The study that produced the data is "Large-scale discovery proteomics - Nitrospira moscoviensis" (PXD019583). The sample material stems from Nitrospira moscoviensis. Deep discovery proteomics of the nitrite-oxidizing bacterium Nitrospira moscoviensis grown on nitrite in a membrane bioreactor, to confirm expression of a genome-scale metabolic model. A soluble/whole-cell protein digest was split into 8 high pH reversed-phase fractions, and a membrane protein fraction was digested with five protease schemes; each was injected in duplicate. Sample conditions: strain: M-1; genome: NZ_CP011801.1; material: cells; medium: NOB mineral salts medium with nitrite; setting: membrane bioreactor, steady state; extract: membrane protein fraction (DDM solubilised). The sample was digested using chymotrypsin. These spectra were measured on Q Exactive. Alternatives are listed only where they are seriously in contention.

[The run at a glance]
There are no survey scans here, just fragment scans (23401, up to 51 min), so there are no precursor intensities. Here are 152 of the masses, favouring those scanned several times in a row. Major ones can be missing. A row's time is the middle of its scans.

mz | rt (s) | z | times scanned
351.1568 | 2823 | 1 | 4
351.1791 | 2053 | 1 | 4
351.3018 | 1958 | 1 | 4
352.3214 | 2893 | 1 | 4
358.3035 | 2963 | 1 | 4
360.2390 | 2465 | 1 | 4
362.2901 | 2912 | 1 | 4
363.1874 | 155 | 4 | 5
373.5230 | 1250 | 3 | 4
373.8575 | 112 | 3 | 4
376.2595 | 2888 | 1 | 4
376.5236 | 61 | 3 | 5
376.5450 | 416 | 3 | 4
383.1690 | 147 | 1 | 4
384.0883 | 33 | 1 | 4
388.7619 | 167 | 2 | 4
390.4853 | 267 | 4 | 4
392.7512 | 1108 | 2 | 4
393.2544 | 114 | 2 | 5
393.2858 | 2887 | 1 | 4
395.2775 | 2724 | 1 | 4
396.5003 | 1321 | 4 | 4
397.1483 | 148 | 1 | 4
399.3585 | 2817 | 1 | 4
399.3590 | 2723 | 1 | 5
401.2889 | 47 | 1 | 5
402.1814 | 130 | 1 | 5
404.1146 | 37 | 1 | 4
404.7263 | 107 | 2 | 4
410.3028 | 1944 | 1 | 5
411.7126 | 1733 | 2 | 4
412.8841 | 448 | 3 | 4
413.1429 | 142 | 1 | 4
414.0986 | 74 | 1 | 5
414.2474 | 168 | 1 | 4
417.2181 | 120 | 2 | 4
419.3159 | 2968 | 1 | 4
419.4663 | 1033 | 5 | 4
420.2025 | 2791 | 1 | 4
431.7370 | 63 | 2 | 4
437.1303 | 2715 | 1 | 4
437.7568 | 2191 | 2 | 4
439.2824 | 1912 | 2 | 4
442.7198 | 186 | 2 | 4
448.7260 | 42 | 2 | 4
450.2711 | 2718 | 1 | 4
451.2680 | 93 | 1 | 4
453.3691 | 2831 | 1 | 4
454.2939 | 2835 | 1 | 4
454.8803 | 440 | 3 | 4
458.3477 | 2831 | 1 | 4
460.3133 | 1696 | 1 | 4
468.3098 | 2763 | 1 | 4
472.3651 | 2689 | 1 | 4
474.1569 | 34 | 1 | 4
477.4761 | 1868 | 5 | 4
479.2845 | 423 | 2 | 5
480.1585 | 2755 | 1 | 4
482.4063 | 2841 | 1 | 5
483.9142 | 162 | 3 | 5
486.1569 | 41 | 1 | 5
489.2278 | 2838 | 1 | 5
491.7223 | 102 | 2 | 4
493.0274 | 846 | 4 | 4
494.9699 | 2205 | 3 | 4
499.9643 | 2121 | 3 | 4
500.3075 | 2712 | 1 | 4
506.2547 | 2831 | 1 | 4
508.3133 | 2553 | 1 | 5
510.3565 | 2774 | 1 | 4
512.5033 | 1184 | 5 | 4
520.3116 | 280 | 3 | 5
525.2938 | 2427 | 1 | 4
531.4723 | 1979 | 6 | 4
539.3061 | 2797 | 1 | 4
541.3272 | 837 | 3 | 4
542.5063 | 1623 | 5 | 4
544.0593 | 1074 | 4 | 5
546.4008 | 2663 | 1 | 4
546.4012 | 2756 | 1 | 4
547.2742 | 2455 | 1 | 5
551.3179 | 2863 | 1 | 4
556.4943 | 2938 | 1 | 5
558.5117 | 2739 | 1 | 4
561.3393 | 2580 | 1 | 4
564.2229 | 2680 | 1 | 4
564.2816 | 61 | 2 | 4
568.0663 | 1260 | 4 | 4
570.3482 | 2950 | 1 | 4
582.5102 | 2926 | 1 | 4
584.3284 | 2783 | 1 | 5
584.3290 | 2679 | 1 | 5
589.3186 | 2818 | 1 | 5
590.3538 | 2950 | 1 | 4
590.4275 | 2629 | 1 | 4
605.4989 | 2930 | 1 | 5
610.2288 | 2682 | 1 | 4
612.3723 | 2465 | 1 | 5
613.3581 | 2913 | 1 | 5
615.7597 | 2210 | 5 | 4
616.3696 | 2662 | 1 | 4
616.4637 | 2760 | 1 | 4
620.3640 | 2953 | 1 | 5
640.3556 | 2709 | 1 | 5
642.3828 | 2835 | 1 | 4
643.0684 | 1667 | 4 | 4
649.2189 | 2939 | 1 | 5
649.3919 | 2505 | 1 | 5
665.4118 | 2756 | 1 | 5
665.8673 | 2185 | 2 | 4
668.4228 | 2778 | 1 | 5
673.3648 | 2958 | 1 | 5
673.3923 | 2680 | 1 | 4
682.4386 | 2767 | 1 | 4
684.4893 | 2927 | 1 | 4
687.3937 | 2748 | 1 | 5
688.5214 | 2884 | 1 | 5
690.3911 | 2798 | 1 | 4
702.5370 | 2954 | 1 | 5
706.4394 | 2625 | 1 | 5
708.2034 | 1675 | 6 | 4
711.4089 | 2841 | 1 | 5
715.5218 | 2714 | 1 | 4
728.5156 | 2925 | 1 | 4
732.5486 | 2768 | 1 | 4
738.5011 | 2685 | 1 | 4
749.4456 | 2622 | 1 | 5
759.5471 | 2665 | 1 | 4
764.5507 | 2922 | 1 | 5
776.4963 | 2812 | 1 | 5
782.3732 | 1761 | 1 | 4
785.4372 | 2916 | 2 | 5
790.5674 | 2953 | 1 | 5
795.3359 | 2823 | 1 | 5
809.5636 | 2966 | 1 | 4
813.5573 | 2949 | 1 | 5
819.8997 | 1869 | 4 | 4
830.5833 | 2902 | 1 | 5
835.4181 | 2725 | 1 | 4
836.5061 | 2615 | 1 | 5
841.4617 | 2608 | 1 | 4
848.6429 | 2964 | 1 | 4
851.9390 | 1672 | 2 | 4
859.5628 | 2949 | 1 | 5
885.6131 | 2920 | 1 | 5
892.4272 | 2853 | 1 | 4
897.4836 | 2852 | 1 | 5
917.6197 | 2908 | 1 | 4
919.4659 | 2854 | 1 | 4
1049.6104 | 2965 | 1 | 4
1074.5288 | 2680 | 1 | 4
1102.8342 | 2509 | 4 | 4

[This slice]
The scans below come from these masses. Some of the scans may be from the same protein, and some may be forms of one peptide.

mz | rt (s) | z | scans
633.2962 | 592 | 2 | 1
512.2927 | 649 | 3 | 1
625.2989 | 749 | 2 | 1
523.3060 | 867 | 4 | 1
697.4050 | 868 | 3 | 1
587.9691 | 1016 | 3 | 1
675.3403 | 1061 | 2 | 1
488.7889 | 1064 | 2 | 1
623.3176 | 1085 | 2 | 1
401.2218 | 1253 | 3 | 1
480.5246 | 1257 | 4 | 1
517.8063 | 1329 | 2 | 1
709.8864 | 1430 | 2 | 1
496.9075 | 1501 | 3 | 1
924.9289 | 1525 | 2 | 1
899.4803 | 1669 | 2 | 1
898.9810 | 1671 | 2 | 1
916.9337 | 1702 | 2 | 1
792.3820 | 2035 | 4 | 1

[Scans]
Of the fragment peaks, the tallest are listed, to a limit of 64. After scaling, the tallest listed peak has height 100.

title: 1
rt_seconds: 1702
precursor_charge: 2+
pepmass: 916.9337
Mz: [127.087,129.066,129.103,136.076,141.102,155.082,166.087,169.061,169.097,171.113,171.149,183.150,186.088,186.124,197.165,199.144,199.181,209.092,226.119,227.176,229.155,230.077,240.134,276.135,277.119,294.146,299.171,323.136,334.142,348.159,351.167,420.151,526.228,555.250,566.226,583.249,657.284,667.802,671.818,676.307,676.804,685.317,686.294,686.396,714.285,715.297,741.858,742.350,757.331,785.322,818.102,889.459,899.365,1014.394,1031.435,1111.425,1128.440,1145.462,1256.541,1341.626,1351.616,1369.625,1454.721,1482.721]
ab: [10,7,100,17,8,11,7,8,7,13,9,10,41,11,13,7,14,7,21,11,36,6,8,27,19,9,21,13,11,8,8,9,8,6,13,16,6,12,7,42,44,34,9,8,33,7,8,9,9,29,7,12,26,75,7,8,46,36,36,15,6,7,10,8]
Fragment annotation: y1 +F = 166.087, y2 +Q = 294.146, y3 +G = 351.167, b2 +[Gln->pyro-Glu]-QG = 169.061, b5 +ERE = 583.249, b6 +M = 714.285, b7 +A = 785.322, b8 +N = 899.365, b9 +D = 1014.394, b10 +N = 1128.440, b11 +K = 1256.541, b12 +L = 1369.625, b12++ = 685.317, b13 +L = 1482.721, b13++ = 741.858, y2-H2O = 276.135, y2-NH3 = 277.119, y3-NH3 = 334.142, b5-NH3 = 566.226, b10-NH3 = 1111.425, b12-H2O = 1351.616, b12-H2O++ = 676.307, b12-NH3++ = 676.804, a5 = 555.250, a6 = 686.294, a7 = 757.331, a12 = 1341.626, internal-LG = 171.113, internal-AN = 186.088, internal-LL-CO = 199.181, internal-LL = 227.176, internal-ND = 230.077, internal-LGQ = 299.171
Peptide: [Gln->pyro-Glu]-QGEREMANDNKLLGQF [almost certain]
Protein: Chaperone protein DnaK (dnaK, A0A0K2GDF1)

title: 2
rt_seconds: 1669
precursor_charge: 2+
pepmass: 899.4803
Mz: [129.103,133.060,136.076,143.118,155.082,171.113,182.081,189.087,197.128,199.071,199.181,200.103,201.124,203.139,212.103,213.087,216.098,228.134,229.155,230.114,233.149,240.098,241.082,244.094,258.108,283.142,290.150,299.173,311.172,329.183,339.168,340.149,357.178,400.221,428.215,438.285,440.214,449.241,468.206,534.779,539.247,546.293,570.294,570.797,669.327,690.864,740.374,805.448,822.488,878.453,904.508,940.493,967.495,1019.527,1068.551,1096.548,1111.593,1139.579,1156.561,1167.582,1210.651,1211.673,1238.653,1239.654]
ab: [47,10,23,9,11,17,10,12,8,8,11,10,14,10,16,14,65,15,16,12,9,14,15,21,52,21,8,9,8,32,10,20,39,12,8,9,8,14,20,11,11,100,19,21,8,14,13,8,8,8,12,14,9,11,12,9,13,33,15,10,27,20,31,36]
Fragment annotation: y2 +AL = 203.139, b2 +SQ = 216.098, b3 +L = 329.183, b4 +A = 400.221, b9 = 940.493, b10 +Q = 1068.551, b10++ = 534.779, b11 +A = 1139.579, b11++ = 570.294, b12 +V = 1238.653, y13-NH3++ = 690.864, b2-NH3 = 199.071, b3-H2O = 311.172, a11 = 1111.593, a12 = 1210.651, internal-QAV = 299.173, internal-VQE-H2O = 339.168, internal-VQE = 357.178, internal-EQAV = 428.215, internal-LAPR = 438.285, b11++ iso1 = 570.797, b12 iso1 = 1239.654
Peptide: SQLAPRSAEQAVQEVAL via the M+1 peak [almost certain]
Protein: TniQ domain-containing protein (NITMOv2_0117, A0A0K2G7H6)

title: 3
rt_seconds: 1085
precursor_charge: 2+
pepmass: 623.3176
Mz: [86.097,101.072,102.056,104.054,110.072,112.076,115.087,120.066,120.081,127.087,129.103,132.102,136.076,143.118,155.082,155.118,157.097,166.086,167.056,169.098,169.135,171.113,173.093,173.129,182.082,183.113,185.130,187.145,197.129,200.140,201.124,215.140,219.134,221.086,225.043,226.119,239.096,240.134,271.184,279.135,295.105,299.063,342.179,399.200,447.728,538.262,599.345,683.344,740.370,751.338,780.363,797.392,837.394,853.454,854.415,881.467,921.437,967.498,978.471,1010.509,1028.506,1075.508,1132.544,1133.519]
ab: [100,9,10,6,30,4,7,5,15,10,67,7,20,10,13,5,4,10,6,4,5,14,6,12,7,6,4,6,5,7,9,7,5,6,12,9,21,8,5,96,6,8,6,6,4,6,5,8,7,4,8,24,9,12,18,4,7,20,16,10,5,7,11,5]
Fragment annotation: y1 +Y = 182.082, y2 +P = 279.135, y6 = 751.338, y8 +GI = 921.437, y9 +G = 978.471, y10 +P = 1075.508, y10++ = 538.262, y11 +G = 1132.544, b2 +IG = 171.113, b9 = 853.454, b10 +N = 967.498, a2 = 143.118, internal-GP-CO = 127.087, internal-GP = 155.082, Imm-L/I = 86.097, Imm-Y = 136.076
Peptide: IGPGGIRSDNPY [almost certain]
Protein: TniQ domain-containing protein (NITMOv2_0117, A0A0K2G7H6)

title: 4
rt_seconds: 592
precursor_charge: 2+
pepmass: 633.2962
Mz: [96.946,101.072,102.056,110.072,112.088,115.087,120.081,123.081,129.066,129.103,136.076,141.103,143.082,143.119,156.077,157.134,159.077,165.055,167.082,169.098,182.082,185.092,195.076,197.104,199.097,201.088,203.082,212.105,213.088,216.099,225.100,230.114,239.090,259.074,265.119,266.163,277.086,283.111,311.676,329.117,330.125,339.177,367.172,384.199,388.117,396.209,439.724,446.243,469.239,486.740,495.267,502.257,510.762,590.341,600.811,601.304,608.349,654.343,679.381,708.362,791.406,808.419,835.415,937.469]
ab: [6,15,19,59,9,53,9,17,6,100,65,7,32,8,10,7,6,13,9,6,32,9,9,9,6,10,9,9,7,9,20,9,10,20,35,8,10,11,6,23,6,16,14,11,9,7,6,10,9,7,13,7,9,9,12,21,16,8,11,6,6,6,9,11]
Fragment annotation: y1 +Y = 182.082, y2 +M[Oxidation] = 329.117, b2 +AA = 143.082, b3 +S = 230.114, b4 +H = 367.172, b5 +K = 495.267, b6 +L = 608.349, b7 +A = 679.381, b8 +E = 808.419, b9 +E = 937.469, b9++ = 469.239, y2-CH4SO = 265.119, y7-CH4SO = 835.415, b3-H2O = 212.105, b6-H2O = 590.341, b8-NH3 = 791.406, b8-NH3++ = 396.209, a2 = 115.087, a4 = 339.177, internal-AS = 159.077, internal-SH-CO = 197.104, internal-AE = 201.088, internal-SH = 225.100, internal-EM[Oxidation]-H2O = 259.074, internal-HK = 266.163, internal-EM[Oxidation] = 277.086, Imm-E = 102.056, Imm-H = 110.072, Imm-Y = 136.076
Peptide: AASHKLAEEM[Oxidation]Y [almost certain]
Protein: Chaperone protein DnaK (dnaK, A0A0K2GDF1)

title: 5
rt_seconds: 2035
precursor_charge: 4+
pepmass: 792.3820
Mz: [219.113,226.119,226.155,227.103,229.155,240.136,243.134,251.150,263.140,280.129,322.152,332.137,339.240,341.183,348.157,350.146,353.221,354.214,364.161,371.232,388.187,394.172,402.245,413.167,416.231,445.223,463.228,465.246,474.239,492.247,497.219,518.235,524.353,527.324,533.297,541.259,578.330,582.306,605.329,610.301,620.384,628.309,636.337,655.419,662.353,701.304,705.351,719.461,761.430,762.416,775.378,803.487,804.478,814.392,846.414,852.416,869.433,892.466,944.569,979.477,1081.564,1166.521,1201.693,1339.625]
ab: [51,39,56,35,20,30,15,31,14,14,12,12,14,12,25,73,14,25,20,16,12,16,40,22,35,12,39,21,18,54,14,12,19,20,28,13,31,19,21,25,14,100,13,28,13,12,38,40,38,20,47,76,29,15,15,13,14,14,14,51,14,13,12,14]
Fragment annotation: y3 +HLF = 416.231, y5 +PD = 628.309, y6 +F = 775.378, y6++ = 388.187, y8 +GF = 979.477, b4 = 492.247, b5 +I = 605.329, b6 +G = 662.353, b7 +V = 761.430, b8 +M = 892.466, b13++ = 705.351, b23+++ = 846.414, y5-H2O = 610.301, b4-H2O = 474.239, internal-PDH = 350.146, internal-KEI-H2O = 353.221, internal-PEH = 364.161, internal-KEI = 371.232, internal-FPDH = 497.219, internal-PEHPG = 518.235
Peptide: SFKEIGVMPEHPGPPPENNQGFFPDHLF via the M+2 peak [highly likely]
Protein: TniQ domain-containing protein (NITMOv2_0117, A0A0K2G7H6)

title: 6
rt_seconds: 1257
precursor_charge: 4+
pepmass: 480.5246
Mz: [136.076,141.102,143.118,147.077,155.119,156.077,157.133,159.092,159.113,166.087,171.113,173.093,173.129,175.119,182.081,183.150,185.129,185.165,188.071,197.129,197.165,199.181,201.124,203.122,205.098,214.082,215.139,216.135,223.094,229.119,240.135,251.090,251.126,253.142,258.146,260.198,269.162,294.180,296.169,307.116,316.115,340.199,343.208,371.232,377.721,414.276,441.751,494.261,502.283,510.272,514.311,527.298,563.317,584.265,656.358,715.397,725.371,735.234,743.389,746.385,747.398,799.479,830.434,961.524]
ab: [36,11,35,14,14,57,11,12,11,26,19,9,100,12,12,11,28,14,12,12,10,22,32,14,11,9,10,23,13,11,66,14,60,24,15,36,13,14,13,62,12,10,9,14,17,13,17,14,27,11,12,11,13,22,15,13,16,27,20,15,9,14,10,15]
Fragment annotation: none
Peptide: none found

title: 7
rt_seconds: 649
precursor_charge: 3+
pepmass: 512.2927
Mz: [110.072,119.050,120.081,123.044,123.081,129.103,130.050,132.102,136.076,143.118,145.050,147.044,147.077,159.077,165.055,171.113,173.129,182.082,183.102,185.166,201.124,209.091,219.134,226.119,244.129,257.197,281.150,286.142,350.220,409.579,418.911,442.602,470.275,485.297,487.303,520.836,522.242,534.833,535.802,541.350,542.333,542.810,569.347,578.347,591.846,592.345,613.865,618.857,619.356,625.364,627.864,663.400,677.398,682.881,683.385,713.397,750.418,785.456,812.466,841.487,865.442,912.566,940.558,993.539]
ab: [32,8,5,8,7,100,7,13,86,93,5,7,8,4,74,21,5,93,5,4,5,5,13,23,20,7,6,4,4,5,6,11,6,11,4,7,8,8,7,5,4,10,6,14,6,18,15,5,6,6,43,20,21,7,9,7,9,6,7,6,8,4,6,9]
Fragment annotation: y1 +Y = 182.082, y2 +V = 281.150, y6 = 750.418, y7 +D = 865.442, y8 +K = 993.539, y10++ +KK = 625.364, y11++ +D = 682.881, b2 +GL = 171.113, b3 +D = 286.142, b5 +KK = 542.333, b7 +KD = 785.456, b9++ +ER = 535.802, b10++ +I = 592.345, b11++ +A = 627.864, b12++ +V = 677.398, b11-H2O++ = 618.857, b11-NH3++ = 619.356, a2 = 143.118, internal-DK = 244.129, internal-KK = 257.197, internal-ERIA = 470.275, Imm-Y = 136.076, y11++ iso1 = 683.385
Peptide: GLDKKKDERIAVY [almost certain]
Protein: Chaperone protein DnaK (dnaK, A0A0K2GDF1)

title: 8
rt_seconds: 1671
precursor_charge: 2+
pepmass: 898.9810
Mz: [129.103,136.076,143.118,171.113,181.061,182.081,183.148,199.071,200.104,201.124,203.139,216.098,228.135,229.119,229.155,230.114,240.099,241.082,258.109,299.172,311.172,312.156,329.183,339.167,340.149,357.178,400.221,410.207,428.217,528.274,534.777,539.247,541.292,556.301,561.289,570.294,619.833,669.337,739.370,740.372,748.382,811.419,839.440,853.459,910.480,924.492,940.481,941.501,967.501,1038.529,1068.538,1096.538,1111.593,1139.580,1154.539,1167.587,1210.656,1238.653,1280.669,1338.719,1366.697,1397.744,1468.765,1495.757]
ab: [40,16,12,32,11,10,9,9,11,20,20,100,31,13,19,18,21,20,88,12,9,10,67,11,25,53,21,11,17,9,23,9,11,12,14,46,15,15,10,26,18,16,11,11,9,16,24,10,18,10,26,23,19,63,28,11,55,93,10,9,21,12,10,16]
Fragment annotation: y2 +AL = 203.139, y13 = 1397.744, y14 +A = 1468.765, b2 +SQ = 216.098, b3 +L = 329.183, b4 +A = 400.221, b9 = 940.481, b10 +Q = 1068.538, b10++ = 534.777, b11 +A = 1139.580, b11++ = 570.294, b12 +V = 1238.653, b12++ = 619.833, b13 +Q = 1366.697, b14 +E = 1495.757, b14++ = 748.382, y5-H2O = 541.292, b2-NH3 = 199.071, b3-H2O = 311.172, b3-NH3 = 312.156, b11-H2O++ = 561.289, b14-H2O++ = 739.370, a11 = 1111.593, a12 = 1210.656, a13 = 1338.719, internal-AV-CO = 143.118, internal-AV = 171.113, internal-QA = 200.104, internal-EV-CO = 201.124, internal-VQ = 228.135, internal-EV = 229.119, internal-EQ-CO = 230.114, internal-EQ-H2O = 240.099, internal-EQ = 258.109, internal-QAV = 299.172, internal-VQE-H2O = 339.167, internal-VQE = 357.178, internal-EQAV = 428.217, internal-PRSAEQ = 669.337
Peptide: SQLAPRSAEQAVQEVAL [almost certain]
Protein: TniQ domain-containing protein (NITMOv2_0117, A0A0K2G7H6)

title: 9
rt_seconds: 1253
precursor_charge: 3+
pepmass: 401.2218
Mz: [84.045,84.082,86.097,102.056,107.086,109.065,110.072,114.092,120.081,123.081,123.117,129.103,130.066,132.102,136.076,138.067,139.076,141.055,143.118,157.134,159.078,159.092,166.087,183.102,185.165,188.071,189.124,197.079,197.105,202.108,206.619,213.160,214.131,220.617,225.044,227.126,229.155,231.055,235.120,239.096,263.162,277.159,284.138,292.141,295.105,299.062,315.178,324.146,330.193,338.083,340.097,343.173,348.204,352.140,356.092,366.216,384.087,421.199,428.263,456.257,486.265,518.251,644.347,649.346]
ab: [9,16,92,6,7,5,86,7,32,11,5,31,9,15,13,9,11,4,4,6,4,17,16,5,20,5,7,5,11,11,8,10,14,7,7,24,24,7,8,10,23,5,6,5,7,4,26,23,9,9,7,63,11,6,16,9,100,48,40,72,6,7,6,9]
Fragment annotation: y1 +L = 132.102, y2 +P = 229.155, y3 +H = 366.216, y5 +PW = 649.346, b2 +GR = 214.131, b3 +E = 343.173, b4 +L = 456.257, b5++ +P = 277.159, y1-H2O = 114.092, y3-H2O = 348.204, b2-NH3 = 197.105, a3 = 315.178, a4 = 428.263, internal-PWH = 421.199, internal-PPWH = 518.251, Imm-E-H2O = 84.045, Imm-L/I = 86.097, Imm-E = 102.056, Imm-H = 110.072, Imm-W = 159.092
Peptide: GRELPPWHPL [almost certain]
Protein: TniQ domain-containing protein (NITMOv2_0117, A0A0K2G7H6)

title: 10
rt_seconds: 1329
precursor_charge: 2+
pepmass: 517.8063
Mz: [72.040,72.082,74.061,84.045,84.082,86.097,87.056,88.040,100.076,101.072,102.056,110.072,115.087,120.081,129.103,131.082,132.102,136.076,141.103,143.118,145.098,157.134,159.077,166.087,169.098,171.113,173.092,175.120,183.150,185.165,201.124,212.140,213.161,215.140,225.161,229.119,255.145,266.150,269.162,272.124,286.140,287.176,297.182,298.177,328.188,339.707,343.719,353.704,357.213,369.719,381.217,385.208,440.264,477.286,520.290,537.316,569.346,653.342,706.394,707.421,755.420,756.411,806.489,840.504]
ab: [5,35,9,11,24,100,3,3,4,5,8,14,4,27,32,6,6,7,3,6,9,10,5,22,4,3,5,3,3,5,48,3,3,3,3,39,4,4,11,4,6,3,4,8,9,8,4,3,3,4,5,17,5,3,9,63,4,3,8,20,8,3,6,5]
Fragment annotation: y1 +R = 175.120, y4 +PAP = 440.264, y5 +P = 537.316, y5++ = 269.162, y7 +GI = 707.421, y8 +V = 806.489, b2 +DL = 229.119, b3 +V = 328.188, b4 +G = 385.208, y2-NH3 = 255.145, y5-NH3 = 520.290, a1 = 88.040, a2 = 201.124, a4 = 357.213, internal-PA-CO = 141.103, internal-GI-CO = 143.118, internal-PA = 169.098, internal-GI = 171.113, internal-LV-CO = 185.165, internal-LV = 213.161, internal-PPA = 266.150, Imm-V = 72.082, Imm-L/I = 86.097
Peptide: DLVGIPPAPR [almost certain]
Protein: Chaperone protein DnaK (dnaK, A0A0K2GDF1)

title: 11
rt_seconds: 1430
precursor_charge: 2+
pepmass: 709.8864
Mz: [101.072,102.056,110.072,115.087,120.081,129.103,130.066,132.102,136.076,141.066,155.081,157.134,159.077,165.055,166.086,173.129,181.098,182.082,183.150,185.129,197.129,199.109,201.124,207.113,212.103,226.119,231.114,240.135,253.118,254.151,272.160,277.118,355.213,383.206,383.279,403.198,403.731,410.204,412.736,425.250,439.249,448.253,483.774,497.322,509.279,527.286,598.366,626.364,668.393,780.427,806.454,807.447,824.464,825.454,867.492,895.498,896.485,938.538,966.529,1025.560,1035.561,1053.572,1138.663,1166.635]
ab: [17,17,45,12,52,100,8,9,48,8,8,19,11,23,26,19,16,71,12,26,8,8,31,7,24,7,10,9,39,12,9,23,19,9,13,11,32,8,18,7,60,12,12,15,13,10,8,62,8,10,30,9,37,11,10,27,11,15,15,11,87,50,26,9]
Fragment annotation: y1 +Y = 182.082, y2 +A = 253.118, b3 +RII = 383.279, b4 +N = 497.322, b5 +E = 626.364, b7 +PT = 824.464, b7++ = 412.736, b8 +A = 895.498, b8++ = 448.253, b9 +A = 966.529, b9++ = 483.774, b10 +S = 1053.572, b10++ = 527.286, b7-H2O = 806.454, b7-NH3 = 807.447, b7-H2O++ = 403.731, b8-H2O++ = 439.249, b10-H2O = 1035.561, a5 = 598.366, a9 = 938.538, internal-AS-H2O = 141.066, internal-LA-CO = 157.134, internal-AS = 159.077, internal-SL-CO = 173.129, internal-PT-H2O = 181.098, internal-LA = 185.129, internal-PT = 199.109, internal-SL = 201.124, internal-ASL-H2O = 254.151, internal-ASL = 272.160, Imm-E = 102.056, Imm-Y = 136.076
Peptide: RIINEPTAASLAY [almost certain]
Protein: Chaperone protein DnaK (dnaK, A0A0K2GDF1)

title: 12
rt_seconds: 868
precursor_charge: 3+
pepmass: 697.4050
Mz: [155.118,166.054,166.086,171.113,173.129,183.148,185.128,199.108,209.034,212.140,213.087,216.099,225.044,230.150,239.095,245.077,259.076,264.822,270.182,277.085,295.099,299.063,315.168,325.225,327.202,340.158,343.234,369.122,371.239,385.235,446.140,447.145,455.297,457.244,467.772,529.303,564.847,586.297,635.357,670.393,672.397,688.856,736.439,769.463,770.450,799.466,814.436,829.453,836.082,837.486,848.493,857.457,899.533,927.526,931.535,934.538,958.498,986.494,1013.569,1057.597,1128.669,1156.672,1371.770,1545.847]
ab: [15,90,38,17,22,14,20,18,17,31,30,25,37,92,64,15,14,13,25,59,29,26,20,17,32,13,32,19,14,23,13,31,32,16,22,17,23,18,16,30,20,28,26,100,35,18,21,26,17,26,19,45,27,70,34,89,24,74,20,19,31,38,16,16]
Fragment annotation: y1 +F = 166.086, y6 = 736.439, y7 +T = 837.486, y8 +P = 934.538, y8++ = 467.772, b2 +TK = 230.150, b3 +L = 343.234, b6++ +IER = 371.239, b9 +NTT = 1057.597, b9++ = 529.303, b10 +V = 1156.672, b2-H2O = 212.140, b3-H2O = 325.225, a10 = 1128.669, internal-SQV = 315.168, internal-PTK = 327.202, internal-PTKK = 455.297, internal-PTKKSQ = 670.393
Peptide: TKLIERNTTVPTKKSQVF [highly likely]
Protein: Chaperone protein DnaK (dnaK, A0A0K2GDF1)

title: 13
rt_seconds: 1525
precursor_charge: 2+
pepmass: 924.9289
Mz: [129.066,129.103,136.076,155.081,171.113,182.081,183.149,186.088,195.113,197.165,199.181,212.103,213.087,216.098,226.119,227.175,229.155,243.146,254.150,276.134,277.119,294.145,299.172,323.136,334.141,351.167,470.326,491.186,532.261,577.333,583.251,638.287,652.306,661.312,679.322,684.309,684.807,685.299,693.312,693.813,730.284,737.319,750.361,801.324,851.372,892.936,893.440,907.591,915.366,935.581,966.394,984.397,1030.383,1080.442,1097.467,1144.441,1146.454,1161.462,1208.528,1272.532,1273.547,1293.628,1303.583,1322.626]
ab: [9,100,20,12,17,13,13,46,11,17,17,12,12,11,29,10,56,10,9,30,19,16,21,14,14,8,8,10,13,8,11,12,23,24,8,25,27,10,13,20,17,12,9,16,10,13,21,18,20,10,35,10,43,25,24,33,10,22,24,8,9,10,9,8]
Compared with scan 1, this peptide measures about 15.99 Da heavier. Shared peaks include that scan's b5, y2 and y3. Shifted by that mass: scan 1's b6 to 730.284, b7 to 801.324, b8 to 915.366, b9 to 1030.383, b10 to 1144.441.
Fragment annotation: y2 +QF = 294.145, y3 +G = 351.167, y5 +LL = 577.333, b5 = 583.251, b6 +M[Oxidation] = 730.284, b7 +A = 801.324, b8 +N = 915.366, b9 +D = 1030.383, b10 +N = 1144.441, b11 +K = 1272.532, b12++ +L = 693.312, y2-H2O = 276.134, y2-NH3 = 277.119, y3-NH3 = 334.141, b7-CH4SO = 737.319, b8-CH4SO = 851.372, b9-CH4SO = 966.394, b10-CH4SO = 1080.442, b11-CH4SO = 1208.528, b12-H2O++ = 684.309, b12-NH3++ = 684.807, prec-CH4SO++ = 892.936, internal-LGQ = 299.172, b12++ iso1 = 693.813, prec-CH4SO++ iso1 = 893.440, b11 iso1 = 1273.547
Peptide: [Gln->pyro-Glu]-QGEREM[Oxidation]ANDNKLLGQF [highly likely]
Protein: Chaperone protein DnaK (dnaK, A0A0K2GDF1)

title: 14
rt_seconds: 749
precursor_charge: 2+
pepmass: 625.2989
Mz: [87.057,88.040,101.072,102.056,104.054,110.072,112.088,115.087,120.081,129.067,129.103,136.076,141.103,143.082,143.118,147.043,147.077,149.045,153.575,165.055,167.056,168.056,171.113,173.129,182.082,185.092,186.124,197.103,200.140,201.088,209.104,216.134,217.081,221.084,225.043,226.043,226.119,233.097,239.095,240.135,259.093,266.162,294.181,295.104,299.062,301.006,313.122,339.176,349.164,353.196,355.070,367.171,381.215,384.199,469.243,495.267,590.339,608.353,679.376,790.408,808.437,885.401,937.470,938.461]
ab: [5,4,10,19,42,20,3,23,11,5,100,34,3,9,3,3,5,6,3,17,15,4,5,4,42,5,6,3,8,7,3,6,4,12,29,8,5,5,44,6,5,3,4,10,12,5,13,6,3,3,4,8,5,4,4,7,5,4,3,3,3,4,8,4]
Relative to scan 4, this peptide measures about 15.99 Da lighter. Recurring here: that scan's b4, b5, b6, b7, b8, b9, b9++ and y1. Shifted by that mass: that scan's y2 to 313.122.
Fragment annotation: y1 +Y = 182.082, y2 +M = 313.122, b2 +AA = 143.082, b4 +SH = 367.171, b5 +K = 495.267, b6 +L = 608.353, b7 +A = 679.376, b8 +E = 808.437, b9 +E = 937.470, b9++ = 469.243, b4-H2O = 349.164, b6-H2O = 590.339, b8-H2O = 790.408, a2 = 115.087, a4 = 339.176, internal-SHK = 353.196, Imm-E = 102.056, Imm-M = 104.054, Imm-H = 110.072, Imm-Y = 136.076
Peptide: AASHKLAEEMY [almost certain]
Protein: Chaperone protein DnaK (dnaK, A0A0K2GDF1)

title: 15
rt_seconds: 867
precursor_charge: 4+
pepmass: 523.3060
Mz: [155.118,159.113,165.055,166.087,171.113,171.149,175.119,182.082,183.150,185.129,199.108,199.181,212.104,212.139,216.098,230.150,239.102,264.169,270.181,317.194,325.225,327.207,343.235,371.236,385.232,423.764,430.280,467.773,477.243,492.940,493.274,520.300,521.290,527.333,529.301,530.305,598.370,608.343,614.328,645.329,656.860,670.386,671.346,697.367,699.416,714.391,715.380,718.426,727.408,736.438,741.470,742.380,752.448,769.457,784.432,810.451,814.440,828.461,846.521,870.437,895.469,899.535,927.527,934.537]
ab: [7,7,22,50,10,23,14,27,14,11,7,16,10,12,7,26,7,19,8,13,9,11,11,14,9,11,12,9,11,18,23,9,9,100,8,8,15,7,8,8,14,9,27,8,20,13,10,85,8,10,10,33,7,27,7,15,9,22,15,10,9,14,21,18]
The same neutral mass as scan 12, at another charge and at about the same time. Recurring here: scan 12's b2, b3, b6++, b9++, y1, y6, y8 and y8++.
Fragment annotation: y1 +F = 166.087, y5 = 608.343, y6 +K = 736.438, y8 +PT = 934.537, y8++ = 467.773, b2 +TK = 230.150, b3 +L = 343.235, b6 +IER = 741.470, b6++ = 371.236, b9++ +NTT = 529.301, y6-H2O = 718.426, b2-H2O = 212.139, b3-H2O = 325.225, b9-H2O++ = 520.300, internal-PTKKSQ = 670.386
Peptide: TKLIERNTTVPTKKSQVF [highly likely]
Protein: Chaperone protein DnaK (dnaK, A0A0K2GDF1)

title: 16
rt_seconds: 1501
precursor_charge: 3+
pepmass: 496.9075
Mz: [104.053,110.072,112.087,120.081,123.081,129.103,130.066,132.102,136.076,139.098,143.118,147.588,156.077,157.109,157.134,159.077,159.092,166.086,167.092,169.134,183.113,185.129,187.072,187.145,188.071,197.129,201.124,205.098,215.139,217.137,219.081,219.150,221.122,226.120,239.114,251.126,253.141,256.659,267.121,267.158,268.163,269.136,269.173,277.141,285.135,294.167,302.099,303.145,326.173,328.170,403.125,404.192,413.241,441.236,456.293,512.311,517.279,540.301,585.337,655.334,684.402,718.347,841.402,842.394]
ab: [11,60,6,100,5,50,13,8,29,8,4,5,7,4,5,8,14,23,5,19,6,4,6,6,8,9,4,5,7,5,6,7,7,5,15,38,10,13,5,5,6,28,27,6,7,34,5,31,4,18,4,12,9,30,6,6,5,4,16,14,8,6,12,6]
Fragment annotation: y1 +F = 166.086, y2 +H = 303.145, y3 +T = 404.192, y4 +L = 517.279, b2 +RH = 294.167, b2++ = 147.588, b3 +F = 441.236, b3++ = 221.122, b4 +V = 540.301, b5 +D = 655.334, b5++ = 328.170, b7 +AD = 841.402, y2-H2O = 285.135, b2-NH3 = 277.141, a3 = 413.241, a4 = 512.311, internal-DA-CO = 159.077, internal-DA = 187.072, internal-LT-CO = 187.145, internal-LT-H2O = 197.129, internal-LT = 215.139, internal-TH = 239.114, internal-DAD = 302.099, Imm-M = 104.053, Imm-H = 110.072, Imm-R-NH3 = 112.087, Imm-F = 120.081, y1 iso1 = 167.092
Peptide: RHFVDADMLTHF [almost certain]
Protein: TniQ domain-containing protein (NITMOv2_0117, A0A0K2G7H6)

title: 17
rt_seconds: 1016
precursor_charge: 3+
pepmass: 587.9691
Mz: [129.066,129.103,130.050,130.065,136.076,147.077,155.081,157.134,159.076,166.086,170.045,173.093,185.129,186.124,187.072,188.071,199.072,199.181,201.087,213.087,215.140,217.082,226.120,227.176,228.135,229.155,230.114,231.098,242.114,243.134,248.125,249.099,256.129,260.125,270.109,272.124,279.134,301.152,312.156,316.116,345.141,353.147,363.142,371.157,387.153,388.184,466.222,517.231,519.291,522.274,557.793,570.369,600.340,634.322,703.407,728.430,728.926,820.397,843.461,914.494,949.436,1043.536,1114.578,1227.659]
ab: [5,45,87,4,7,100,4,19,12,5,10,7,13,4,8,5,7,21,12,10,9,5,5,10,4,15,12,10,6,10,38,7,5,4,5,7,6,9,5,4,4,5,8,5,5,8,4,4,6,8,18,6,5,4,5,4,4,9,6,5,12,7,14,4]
Fragment annotation: y1 +Q = 147.077, y2 +T = 248.125, b2++ +KK = 129.103, b5 +ALE = 570.369, b7 +GT = 728.430, b8 +D = 843.461, b9 +A = 914.494, b10 +E = 1043.536, b10++ = 522.274, b11 +A = 1114.578, b11++ = 557.793, b12 +I = 1227.659, y1-H2O = 129.066, y1-NH3 = 130.050, y2-H2O = 230.114, y2-NH3 = 231.098, y3-H2O = 301.152, y4-H2O = 388.184, y5-H2O = 517.231, internal-AT-H2O = 155.081, internal-AL-CO = 157.134, internal-GT = 159.076, internal-AT = 173.093, internal-AL = 185.129, internal-EG = 187.072, internal-TD-H2O = 199.072, internal-AE = 201.087, internal-LE-CO = 215.140, internal-TD = 217.082, internal-SAT-H2O = 242.114, internal-LE = 243.134, internal-SAT = 260.125, internal-AEA = 272.124, internal-DAE = 316.116, internal-GTDA = 345.141, internal-DAEA = 387.153
Peptide: KKALEGTDAEAIESATQ [almost certain]
Protein: Chaperone protein DnaK (dnaK, A0A0K2GDF1)

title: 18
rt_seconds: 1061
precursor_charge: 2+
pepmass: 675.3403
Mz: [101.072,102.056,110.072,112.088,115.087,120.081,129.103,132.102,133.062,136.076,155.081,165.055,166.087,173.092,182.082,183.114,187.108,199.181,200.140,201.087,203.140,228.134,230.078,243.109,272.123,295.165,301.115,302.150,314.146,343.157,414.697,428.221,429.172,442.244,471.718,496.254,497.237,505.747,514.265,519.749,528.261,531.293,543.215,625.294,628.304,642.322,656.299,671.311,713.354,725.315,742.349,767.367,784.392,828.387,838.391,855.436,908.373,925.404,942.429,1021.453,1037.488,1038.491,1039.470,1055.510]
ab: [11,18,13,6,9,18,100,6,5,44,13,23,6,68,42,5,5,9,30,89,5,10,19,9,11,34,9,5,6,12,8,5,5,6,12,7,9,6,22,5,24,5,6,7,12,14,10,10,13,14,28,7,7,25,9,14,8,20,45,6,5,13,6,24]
Fragment annotation: y1 +Y = 182.082, y2 +I = 295.165, b2 +AE = 201.087, b3 +A = 272.123, b5 +KN = 514.265, b6 +Q = 642.322, b7 +A = 713.354, b8 +D = 828.387, b8++ = 414.697, b9 +N = 942.429, b9++ = 471.718, b10 +L = 1055.510, b10++ = 528.261, b5-H2O = 496.254, b5-NH3 = 497.237, b6-NH3 = 625.294, b9-NH3 = 925.404, b10-NH3 = 1038.491, b10-NH3++ = 519.749, a2 = 173.092, internal-AK = 200.140, internal-NL = 228.134, internal-DN = 230.078, internal-NQ = 243.109, internal-ADN = 301.115, internal-NQA = 314.146, internal-NQAD = 429.172, internal-AKNQ = 442.244, Imm-Q = 101.072, Imm-E = 102.056, Imm-Y = 136.076
Peptide: AEAKNQADNLIY [almost certain]
Protein: Chaperone protein DnaK (dnaK, A0A0K2GDF1)

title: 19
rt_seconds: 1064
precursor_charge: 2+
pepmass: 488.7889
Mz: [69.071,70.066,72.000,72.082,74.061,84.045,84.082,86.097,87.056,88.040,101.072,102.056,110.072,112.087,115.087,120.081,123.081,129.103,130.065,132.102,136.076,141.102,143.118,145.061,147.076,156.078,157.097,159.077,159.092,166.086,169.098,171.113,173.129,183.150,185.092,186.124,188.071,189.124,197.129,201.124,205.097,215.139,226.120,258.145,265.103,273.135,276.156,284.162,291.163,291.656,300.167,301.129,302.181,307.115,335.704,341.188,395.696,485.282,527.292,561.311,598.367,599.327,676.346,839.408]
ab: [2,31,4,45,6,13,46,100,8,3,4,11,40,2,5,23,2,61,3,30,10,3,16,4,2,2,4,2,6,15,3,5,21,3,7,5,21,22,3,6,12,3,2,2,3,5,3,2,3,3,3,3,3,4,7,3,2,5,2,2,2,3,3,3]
Fragment annotation: none
Peptide: unassigned

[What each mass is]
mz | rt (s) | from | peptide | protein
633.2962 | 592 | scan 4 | AASHKLAEEM[Oxidation]Y | dnaK
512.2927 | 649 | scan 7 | GLDKKKDERIAVY | dnaK
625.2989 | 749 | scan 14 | AASHKLAEEMY | dnaK
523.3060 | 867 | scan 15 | TKLIERNTTVPTKKSQVF | dnaK
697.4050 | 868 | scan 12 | TKLIERNTTVPTKKSQVF | dnaK
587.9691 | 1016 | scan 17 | KKALEGTDAEAIESATQ | dnaK
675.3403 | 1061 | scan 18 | AEAKNQADNLIY | dnaK
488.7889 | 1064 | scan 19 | unknown | -
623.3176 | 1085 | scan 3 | IGPGGIRSDNPY | TniQ domain-containing protein (A0A0K2G7H6)
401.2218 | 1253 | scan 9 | GRELPPWHPL | TniQ domain-containing protein (A0A0K2G7H6)
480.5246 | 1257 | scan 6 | unknown | -
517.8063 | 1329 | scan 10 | DLVGIPPAPR | dnaK
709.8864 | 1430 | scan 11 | RIINEPTAASLAY | dnaK
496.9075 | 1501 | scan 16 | RHFVDADMLTHF | TniQ domain-containing protein (A0A0K2G7H6)
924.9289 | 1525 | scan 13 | [Gln->pyro-Glu]-QGEREM[Oxidation]ANDNKLLGQF | dnaK
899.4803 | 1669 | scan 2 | SQLAPRSAEQAVQEVAL via the M+1 peak | TniQ domain-containing protein (A0A0K2G7H6)
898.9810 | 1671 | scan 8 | SQLAPRSAEQAVQEVAL | TniQ domain-containing protein (A0A0K2G7H6)
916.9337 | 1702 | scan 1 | [Gln->pyro-Glu]-QGEREMANDNKLLGQF | dnaK
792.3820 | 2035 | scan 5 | SFKEIGVMPEHPGPPPENNQGFFPDHLF via the M+2 peak | TniQ domain-containing protein (A0A0K2G7H6)

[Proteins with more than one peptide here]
- Scans 1, 4, 7, 10, 11, 12, 13, 14, 15, 17 and 18: 8 peptides of Chaperone protein DnaK (dnaK, A0A0K2GDF1). These scans cover residues 167-192, 404-421, 437-462, 528-539, 568-584 and 588-598 of its 639 residues.
- Scans 2, 3, 5, 8, 9 and 16: 5 peptides of TniQ domain-containing protein (NITMOv2_0117, A0A0K2G7H6). These scans cover residues 61-70, 86-97, 177-193, 262-273 and 295-322 of its 378 residues.